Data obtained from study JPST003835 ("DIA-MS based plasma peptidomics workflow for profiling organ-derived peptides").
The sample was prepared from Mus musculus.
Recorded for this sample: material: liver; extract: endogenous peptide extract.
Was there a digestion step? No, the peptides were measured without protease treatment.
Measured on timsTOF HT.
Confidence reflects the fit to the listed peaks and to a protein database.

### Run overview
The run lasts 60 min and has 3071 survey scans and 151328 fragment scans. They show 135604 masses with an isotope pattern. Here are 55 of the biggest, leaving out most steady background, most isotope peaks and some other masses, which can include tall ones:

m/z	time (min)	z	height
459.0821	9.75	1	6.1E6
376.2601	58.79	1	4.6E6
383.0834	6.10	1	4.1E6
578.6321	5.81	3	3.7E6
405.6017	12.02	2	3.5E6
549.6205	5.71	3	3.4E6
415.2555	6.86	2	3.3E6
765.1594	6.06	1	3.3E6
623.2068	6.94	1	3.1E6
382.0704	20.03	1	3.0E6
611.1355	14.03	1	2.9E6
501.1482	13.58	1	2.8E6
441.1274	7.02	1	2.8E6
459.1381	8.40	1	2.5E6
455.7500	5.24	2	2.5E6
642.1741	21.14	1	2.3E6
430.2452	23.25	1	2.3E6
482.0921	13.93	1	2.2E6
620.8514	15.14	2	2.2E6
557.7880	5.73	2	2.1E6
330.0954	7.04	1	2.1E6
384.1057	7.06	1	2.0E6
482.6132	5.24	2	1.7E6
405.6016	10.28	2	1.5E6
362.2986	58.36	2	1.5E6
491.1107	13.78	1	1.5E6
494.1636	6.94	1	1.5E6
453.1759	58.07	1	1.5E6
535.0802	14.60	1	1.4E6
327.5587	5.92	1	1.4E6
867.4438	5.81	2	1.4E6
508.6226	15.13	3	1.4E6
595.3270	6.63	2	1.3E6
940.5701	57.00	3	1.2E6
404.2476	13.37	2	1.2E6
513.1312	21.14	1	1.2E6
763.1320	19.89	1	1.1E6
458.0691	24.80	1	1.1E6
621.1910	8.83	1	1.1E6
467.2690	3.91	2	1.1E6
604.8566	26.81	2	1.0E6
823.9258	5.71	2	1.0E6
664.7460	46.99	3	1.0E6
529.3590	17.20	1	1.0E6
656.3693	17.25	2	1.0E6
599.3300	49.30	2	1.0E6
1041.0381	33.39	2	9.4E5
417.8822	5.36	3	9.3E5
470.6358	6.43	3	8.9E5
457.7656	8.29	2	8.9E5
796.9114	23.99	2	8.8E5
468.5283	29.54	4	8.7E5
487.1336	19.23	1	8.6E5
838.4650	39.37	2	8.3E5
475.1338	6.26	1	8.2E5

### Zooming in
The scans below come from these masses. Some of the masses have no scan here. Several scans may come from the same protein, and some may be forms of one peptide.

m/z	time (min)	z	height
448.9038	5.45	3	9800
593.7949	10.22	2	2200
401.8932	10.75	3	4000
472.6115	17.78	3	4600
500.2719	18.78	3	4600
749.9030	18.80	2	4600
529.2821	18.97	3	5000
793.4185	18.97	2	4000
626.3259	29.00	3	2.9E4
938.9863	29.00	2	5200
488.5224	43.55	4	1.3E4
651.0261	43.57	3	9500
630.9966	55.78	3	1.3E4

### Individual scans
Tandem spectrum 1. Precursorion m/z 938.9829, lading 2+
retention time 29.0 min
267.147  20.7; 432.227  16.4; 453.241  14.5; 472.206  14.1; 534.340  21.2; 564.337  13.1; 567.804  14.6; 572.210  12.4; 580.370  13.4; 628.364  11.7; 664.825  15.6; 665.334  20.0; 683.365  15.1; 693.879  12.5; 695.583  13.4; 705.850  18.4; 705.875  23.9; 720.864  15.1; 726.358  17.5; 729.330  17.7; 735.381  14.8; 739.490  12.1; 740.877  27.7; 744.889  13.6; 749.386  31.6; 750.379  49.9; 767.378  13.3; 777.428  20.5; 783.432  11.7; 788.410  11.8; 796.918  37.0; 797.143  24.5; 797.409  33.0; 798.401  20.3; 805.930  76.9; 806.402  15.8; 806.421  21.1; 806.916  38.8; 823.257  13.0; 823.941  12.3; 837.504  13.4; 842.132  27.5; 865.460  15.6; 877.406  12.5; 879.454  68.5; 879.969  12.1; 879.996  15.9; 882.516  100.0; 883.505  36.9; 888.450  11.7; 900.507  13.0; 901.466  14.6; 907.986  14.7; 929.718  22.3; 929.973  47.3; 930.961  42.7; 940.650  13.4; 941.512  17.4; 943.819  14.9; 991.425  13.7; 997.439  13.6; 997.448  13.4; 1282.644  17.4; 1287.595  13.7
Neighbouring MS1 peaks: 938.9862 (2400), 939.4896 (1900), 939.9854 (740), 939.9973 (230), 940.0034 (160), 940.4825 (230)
Likeliest peptide: ALVKRQADGPDMQSLFT (90%)
From: Apolipoprotein A-II (Apoa2, P09813)
Ions assigned: b8 = 882.516 | b15^2 = 805.930 | b16^2 = 879.454 | p-H2O^2 = 929.973 | b15-H2O^2 = 796.918 | b15-NH3^2 = 797.409 | b14^2 = 749.386 | b14-NH3^2 = 740.877 | b13^2 = 705.850 | y6 = 726.358 | b12 = 1282.644 | b11-NH3^2 = 567.804

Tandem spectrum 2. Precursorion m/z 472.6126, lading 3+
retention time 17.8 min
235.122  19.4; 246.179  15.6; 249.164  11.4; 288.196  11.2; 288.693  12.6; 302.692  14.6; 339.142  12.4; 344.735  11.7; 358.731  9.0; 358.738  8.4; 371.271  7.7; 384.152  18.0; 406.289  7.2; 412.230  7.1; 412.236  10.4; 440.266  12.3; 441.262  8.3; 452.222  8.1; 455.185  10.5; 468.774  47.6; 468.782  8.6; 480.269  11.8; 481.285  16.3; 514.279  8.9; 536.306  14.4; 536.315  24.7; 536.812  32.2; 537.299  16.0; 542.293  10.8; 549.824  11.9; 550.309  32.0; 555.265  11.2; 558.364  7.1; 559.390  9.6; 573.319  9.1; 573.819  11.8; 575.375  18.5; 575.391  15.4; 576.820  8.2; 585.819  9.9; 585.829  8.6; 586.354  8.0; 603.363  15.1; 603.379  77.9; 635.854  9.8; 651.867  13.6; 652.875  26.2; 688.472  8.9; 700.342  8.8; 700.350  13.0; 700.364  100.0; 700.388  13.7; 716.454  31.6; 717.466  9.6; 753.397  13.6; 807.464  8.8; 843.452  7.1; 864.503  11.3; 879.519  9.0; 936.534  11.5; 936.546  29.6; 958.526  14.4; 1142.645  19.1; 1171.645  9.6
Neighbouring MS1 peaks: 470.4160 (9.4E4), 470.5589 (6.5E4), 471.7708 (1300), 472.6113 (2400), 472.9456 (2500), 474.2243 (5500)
Likeliest peptide: LVRPHIYGYAVK (99%)
From: Thiol methyltransferase 1A2 (Tmt1a2, Q76I24)
Ions assigned: y6 = 700.364 | b5 = 603.379 | b8^2 = 468.774 | b9^2 = 550.309 | b6 = 716.454 | b8 = 936.546 | a5 = 575.375 | y5 = 537.299 | y2 = 246.179 | y11^2 = 651.867 | b7^2 = 440.266 | b6^2 = 358.731 | b7 = 879.519 | b10^2 = 585.829 | b10-H2O^2 = 576.820 | b5-NH3 = 586.354

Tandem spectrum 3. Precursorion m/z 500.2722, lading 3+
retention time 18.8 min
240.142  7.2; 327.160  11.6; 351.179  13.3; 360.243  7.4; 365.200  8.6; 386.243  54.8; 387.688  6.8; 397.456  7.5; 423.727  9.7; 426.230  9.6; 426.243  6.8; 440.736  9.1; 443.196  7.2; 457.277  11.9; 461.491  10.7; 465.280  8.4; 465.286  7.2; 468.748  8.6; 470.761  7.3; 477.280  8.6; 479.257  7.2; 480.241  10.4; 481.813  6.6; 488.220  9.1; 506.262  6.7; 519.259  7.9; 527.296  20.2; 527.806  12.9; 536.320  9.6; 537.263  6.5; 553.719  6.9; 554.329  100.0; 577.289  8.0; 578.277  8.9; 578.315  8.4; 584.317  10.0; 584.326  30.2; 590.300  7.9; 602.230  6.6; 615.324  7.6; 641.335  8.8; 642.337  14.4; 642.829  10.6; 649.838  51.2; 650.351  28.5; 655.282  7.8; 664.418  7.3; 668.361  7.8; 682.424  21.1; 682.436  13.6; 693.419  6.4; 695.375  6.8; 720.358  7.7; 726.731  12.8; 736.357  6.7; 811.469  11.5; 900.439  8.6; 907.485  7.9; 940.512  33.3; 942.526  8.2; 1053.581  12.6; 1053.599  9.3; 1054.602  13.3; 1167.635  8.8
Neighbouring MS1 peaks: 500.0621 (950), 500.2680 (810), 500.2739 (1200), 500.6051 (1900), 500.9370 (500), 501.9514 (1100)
Likeliest peptide: SLMNLEEKPAPAAK (99%)
From: Apolipoprotein A-II (Apoa2, P09813)
Ions assigned: y6 = 554.329 | y4 = 386.243 | y12^2 = 649.838 | y9 = 940.512 | y11^2 = 584.326 | y7 = 682.424 | y10^2 = 527.296 | y5 = 457.277 | y8 = 811.469 | y10 = 1053.599 | int. MNLE = 488.220 | y11 = 1167.635 | b12^2 = 641.335 | y9^2 = 470.761

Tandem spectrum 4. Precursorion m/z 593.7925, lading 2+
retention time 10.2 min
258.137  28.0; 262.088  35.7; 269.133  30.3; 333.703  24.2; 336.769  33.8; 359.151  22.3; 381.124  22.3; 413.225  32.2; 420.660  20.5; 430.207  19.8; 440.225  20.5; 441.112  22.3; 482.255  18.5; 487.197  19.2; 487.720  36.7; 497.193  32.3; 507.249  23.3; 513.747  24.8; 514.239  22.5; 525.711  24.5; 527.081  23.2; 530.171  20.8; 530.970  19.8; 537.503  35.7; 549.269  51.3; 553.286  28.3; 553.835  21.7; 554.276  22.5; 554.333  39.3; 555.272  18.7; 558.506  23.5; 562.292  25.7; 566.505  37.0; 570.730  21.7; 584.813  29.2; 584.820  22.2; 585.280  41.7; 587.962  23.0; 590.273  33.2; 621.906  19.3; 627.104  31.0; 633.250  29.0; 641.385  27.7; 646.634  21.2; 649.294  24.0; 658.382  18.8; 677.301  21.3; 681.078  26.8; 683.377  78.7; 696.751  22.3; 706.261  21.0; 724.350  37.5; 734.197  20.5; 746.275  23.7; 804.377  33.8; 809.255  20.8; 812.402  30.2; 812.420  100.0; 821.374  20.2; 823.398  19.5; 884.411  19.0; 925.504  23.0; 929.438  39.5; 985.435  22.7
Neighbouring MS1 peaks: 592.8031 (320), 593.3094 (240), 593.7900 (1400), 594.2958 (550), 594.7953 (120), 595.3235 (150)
Likeliest peptide: M[+15.9949]NLEEKPAPAA (99%)
From: Apolipoprotein A-II (Apoa2, P09813)
Ions assigned: y8 = 812.420 | y7 = 683.377 | b10^2 = 549.269 | p-NH3^2 = 585.280 | b8 = 929.438 | y6 = 554.333 | b2 = 262.088 | b5 = 633.250 | b9^2 = 513.747 | y9 = 925.504 | b4-NH3 = 487.197

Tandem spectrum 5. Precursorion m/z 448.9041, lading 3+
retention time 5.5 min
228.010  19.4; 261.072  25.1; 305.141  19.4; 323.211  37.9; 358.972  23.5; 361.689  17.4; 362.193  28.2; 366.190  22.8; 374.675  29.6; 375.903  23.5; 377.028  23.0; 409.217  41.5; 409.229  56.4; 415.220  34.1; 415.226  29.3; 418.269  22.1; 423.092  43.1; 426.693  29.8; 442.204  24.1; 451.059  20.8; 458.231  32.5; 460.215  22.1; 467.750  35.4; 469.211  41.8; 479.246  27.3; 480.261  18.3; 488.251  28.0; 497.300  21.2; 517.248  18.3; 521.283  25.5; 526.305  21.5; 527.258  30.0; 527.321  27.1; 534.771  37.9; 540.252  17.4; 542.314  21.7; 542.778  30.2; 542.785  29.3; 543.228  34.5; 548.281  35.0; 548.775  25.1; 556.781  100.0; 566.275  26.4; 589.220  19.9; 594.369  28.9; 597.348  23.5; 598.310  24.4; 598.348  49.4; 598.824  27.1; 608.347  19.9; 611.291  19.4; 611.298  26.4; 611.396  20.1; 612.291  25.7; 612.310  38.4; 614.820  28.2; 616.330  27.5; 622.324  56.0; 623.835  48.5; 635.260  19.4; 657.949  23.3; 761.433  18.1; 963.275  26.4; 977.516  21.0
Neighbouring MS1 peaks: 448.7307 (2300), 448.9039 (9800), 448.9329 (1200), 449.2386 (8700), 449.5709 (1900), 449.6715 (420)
Likeliest peptide: RYYQHARHLT (90%)
From: Glycogen [starch] synthase, liver (Gys2, Q8VCB3)
Ions assigned: b8^2 = 556.781 | b5^2 = 374.675 | b7^2 = 488.251 | b7-H2O^2 = 479.246 | y5 = 597.348 | y4 = 526.305 | b4 = 611.291

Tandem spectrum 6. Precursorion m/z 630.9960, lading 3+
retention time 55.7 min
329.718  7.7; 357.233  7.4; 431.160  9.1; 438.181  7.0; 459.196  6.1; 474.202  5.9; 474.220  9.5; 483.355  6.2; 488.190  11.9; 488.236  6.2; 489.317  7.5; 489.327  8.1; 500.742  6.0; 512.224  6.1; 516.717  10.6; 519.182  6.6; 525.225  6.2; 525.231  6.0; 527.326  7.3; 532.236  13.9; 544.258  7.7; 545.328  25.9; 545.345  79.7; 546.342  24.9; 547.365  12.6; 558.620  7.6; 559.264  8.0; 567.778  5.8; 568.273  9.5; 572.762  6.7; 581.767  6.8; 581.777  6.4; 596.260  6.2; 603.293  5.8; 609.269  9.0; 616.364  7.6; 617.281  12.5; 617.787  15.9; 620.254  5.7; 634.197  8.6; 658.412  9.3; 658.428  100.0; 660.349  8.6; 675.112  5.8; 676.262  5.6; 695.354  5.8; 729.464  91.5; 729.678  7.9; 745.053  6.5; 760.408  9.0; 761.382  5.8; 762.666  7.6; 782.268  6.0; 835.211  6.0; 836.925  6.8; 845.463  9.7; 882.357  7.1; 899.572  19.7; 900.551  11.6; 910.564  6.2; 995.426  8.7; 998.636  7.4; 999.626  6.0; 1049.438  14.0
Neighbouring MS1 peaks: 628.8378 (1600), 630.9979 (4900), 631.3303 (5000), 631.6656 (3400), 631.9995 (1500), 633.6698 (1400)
Likeliest peptide: VGAFFSYCSSLAAVLLRS (60%)
From: Zinc finger FYVE domain-containing protein 26 (Zfyve26, Q5DU37), if the peptide is right
Ions assigned: y6 = 658.428 | y7 = 729.464 | b10 = 1049.438 | y6^2 = 329.718

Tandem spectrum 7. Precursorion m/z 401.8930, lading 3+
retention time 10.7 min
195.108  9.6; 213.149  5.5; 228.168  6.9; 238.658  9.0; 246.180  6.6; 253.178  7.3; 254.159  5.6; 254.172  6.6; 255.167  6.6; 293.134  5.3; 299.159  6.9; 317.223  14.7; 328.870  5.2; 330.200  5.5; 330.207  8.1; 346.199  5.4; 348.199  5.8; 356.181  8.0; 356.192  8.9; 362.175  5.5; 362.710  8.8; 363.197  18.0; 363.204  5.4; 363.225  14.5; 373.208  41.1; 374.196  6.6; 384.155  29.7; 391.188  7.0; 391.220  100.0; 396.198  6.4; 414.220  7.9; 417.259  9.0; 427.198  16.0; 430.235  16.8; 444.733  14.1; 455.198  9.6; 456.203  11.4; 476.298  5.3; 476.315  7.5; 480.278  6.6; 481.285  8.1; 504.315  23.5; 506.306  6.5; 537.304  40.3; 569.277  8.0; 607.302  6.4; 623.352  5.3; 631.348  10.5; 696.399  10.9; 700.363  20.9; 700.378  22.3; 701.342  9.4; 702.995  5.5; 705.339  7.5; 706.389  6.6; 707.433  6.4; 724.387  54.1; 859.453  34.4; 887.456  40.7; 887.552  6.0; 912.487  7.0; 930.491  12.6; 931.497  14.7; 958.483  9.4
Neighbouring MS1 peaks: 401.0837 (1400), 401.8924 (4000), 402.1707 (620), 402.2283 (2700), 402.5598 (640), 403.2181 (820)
Compared with scan 2, this peptide measures about 212.16 Da lighter. The peaks in common include scan 2's y2, y5 and y6. Shifted by that mass: that scan's b5 to 391.220 (b3 here), b8 to 724.387 (b6 here).
Likeliest peptide: RPHIYGYAVK (99%)
From: Thiol methyltransferase 1A2 (Tmt1a2, Q76I24)
Ions assigned: b3 = 391.220 | b6 = 724.387 | b3-H2O = 373.208 | b7 = 887.456 | y5 = 537.304 | a7 = 859.453 | int. YGY = 384.155 | y6 = 700.363 | a8 13C = 931.497 | y3 = 317.223 | a3 = 363.225 | a8 = 930.491 | b8 = 958.483 | y2-H2O = 228.168 | b3-NH3 = 374.196 | y4 = 480.278 | y2 = 246.180 | b6-H2O = 706.389 | int. PHI = 348.199 | b2 = 254.159

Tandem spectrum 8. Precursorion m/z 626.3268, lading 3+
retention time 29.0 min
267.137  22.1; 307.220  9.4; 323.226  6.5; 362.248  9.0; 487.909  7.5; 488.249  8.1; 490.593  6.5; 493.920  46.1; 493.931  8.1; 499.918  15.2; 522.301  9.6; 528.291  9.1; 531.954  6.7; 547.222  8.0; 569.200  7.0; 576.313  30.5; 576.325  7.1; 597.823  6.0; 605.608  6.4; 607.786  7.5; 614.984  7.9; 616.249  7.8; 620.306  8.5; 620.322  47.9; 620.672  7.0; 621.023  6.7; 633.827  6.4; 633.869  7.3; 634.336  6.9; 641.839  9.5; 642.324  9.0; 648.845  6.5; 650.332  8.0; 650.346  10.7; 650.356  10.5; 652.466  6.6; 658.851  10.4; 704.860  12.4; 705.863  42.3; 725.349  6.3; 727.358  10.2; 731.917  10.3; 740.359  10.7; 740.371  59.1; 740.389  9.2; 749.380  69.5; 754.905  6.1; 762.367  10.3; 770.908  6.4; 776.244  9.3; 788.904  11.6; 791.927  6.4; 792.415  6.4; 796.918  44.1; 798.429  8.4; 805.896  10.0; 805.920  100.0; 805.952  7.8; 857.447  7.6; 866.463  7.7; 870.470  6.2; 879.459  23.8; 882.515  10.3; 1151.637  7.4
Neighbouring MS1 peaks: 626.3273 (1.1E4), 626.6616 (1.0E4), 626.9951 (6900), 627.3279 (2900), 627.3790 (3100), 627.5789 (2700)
The same neutral mass as scan 1, at another charge and at about the same time. Recurring here: scan 1's b8, b13^2, b14^2, b15^2 and b16^2.
Likeliest peptide: ALVKRQADGPDMQSLFT (90%)
From: Apolipoprotein A-II (Apoa2, P09813)
Ions assigned: b15^2 = 805.920 | b14^2 = 749.380 | b14-H2O^2 = 740.371 | p-H2O^3 = 620.322 | b15-H2O^2 = 796.918 | b13^2 = 705.863 | b11^2 = 576.313 | b16^2 = 879.459 | y2 = 267.137 | b8 = 882.515 | b12^2 = 641.839 | b11 = 1151.637

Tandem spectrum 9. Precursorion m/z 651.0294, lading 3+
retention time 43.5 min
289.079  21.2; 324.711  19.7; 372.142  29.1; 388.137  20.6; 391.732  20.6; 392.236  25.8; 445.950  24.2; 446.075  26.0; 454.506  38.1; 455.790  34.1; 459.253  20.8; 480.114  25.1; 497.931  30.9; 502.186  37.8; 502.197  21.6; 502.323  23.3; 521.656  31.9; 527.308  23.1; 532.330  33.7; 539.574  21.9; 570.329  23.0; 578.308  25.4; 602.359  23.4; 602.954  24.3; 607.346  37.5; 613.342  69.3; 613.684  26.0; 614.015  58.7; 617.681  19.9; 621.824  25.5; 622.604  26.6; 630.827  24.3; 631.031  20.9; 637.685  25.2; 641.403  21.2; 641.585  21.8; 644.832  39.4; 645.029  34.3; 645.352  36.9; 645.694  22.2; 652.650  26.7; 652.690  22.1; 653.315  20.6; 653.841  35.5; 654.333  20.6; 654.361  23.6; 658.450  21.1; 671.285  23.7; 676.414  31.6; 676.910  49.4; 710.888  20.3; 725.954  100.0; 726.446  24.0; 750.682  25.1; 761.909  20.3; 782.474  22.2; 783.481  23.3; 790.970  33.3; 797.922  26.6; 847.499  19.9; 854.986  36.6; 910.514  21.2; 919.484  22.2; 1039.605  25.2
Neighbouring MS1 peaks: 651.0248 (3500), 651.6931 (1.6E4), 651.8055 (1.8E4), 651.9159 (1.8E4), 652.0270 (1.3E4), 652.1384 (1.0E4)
Likeliest peptide: [+42.0106]-AEEEVAKLEKHLMLLR (99%)
From: Rabankyrin-5 (Ankfy1, Q810B6)
Ions assigned: y12^2 = 725.954 | y11^2 13C = 676.910 | b11-H2O^2 = 644.832 | p-NH3^3 = 645.352 | y14^2 = 854.986 | b11^2 = 653.841 | p-H2O^3 = 645.029 | y7^2 = 455.790 | y4 = 532.330 | y11^2 = 676.414 | b3 = 372.142 | y8 = 1039.605 | b6 = 671.285 | y14^3 = 570.329 | y6 = 782.474 | y15-H2O^2 = 910.514 | int. EEE = 388.137 | y6^2 = 391.732

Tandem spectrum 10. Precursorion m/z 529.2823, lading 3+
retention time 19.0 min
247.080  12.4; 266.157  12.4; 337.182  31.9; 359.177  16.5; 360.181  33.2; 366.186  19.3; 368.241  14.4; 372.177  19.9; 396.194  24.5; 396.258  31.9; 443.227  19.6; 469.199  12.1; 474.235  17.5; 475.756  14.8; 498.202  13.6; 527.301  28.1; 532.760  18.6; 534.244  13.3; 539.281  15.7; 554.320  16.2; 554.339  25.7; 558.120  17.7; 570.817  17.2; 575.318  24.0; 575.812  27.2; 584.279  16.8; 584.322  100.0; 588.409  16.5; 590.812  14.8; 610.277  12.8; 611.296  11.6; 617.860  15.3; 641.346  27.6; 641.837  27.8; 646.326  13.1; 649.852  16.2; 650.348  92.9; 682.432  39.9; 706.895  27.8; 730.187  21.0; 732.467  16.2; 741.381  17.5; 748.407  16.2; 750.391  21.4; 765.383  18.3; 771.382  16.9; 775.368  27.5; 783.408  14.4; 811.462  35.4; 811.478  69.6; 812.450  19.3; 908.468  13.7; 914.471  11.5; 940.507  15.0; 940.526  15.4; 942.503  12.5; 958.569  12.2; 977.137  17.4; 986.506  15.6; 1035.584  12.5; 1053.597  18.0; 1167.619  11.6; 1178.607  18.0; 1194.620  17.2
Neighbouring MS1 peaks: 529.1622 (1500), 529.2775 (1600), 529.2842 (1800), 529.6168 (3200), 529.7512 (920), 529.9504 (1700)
Relative to scan 3, the neutral mass is about 87.03 Da heavier. Recurring here: scan 3's y7, y8, y9, y10, y10^2, y11, y11^2 and y12^2.
Likeliest peptide: SSLMNLEEKPAPAAK (99%)
From: Apolipoprotein A-II (Apoa2, P09813)
Ions assigned: y11^2 = 584.322 | y7 = 682.432 | y8 = 811.462 | y10^2 = 527.301 | b7 = 775.368 | y11-NH3^2 = 575.812 | y6 = 554.339 | y11-H2O^2 = 575.318 | int. LEE = 372.177 | y10 = 1053.597 | y14-NH3^2 = 741.381 | int. LMN = 359.177 | y12^2 = 649.852 | y9 = 940.507 | b6 = 646.326 | y10-H2O = 1035.584 | y11 = 1167.619

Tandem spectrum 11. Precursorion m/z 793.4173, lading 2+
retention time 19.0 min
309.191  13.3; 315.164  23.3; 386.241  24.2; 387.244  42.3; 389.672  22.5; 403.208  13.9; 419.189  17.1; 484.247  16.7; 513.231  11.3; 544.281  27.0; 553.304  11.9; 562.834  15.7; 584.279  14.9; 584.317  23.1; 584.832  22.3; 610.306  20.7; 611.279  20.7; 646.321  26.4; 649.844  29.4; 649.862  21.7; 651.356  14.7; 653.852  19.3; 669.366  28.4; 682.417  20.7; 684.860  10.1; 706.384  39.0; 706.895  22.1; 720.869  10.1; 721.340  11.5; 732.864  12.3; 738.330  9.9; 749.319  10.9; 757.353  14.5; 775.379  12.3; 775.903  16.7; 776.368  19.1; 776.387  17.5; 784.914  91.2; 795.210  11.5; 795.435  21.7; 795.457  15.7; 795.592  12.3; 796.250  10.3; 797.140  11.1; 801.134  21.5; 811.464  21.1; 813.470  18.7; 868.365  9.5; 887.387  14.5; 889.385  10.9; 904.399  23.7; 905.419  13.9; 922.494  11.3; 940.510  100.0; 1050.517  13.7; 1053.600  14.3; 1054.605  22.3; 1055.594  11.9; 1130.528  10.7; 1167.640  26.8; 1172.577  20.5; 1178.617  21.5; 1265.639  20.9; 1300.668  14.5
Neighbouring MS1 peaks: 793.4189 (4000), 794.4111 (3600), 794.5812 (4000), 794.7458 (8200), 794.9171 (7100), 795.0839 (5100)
Same neutral mass as scan 10, at another charge and at about the same time. The peaks in common include that scan's b7, y7, y8, y9, y10, y11, y11^2 and y12^2.
Likeliest peptide: SSLMNLEEKPAPAAK (99%)
From: Apolipoprotein A-II (Apoa2, P09813)
Ions assigned: y9 = 940.510 | p-NH3^2 = 784.914 | y13^2 = 706.384 | y12^2 = 649.844 | y11 = 1167.640 | b6 = 646.321 | y4 = 386.241 | b8 = 904.399 | y11^2 = 584.317 | y8 = 811.464 | y7 = 682.417 | b4 = 419.189 | b7-H2O = 757.353 | b8-NH3 = 887.387 | y10 = 1053.600 | b7 = 775.379 | y9-H2O = 922.494

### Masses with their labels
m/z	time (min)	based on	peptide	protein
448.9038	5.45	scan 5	RYYQHARHLT	Gys2
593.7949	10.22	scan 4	M[+15.9949]NLEEKPAPAA	Apoa2
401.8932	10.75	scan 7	RPHIYGYAVK	Tmt1a2
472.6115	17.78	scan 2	LVRPHIYGYAVK	Tmt1a2
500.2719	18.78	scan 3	SLMNLEEKPAPAAK	Apoa2
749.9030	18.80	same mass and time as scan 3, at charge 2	SLMNLEEKPAPAAK	Apoa2
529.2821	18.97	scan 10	SSLMNLEEKPAPAAK	Apoa2
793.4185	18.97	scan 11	SSLMNLEEKPAPAAK	Apoa2
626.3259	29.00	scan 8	ALVKRQADGPDMQSLFT	Apoa2
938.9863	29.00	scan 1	ALVKRQADGPDMQSLFT	Apoa2
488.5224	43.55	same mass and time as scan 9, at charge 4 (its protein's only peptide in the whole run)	[+42.0106]-AEEEVAKLEKHLMLLR	Ankfy1 (rests on one peptide)
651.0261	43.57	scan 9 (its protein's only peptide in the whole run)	[+42.0106]-AEEEVAKLEKHLMLLR	Ankfy1 (rests on one peptide)
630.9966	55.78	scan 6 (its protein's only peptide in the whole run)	VGAFFSYCSSLAAVLLRS (uncertain)	Zfyve26, if the peptide is right (rests on one peptide)

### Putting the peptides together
- Scans 1, 3, 4, 8, 10 and 11: 4 peptides of Apolipoprotein A-II (Apoa2, P09813). These scans cover residues 19-35 and 88-102 of its 102 residues.
- Scans 2 and 7: 2 peptides of Thiol methyltransferase 1A2 (Tmt1a2, Q76I24). These scans cover residues 233-244 of its 244 residues.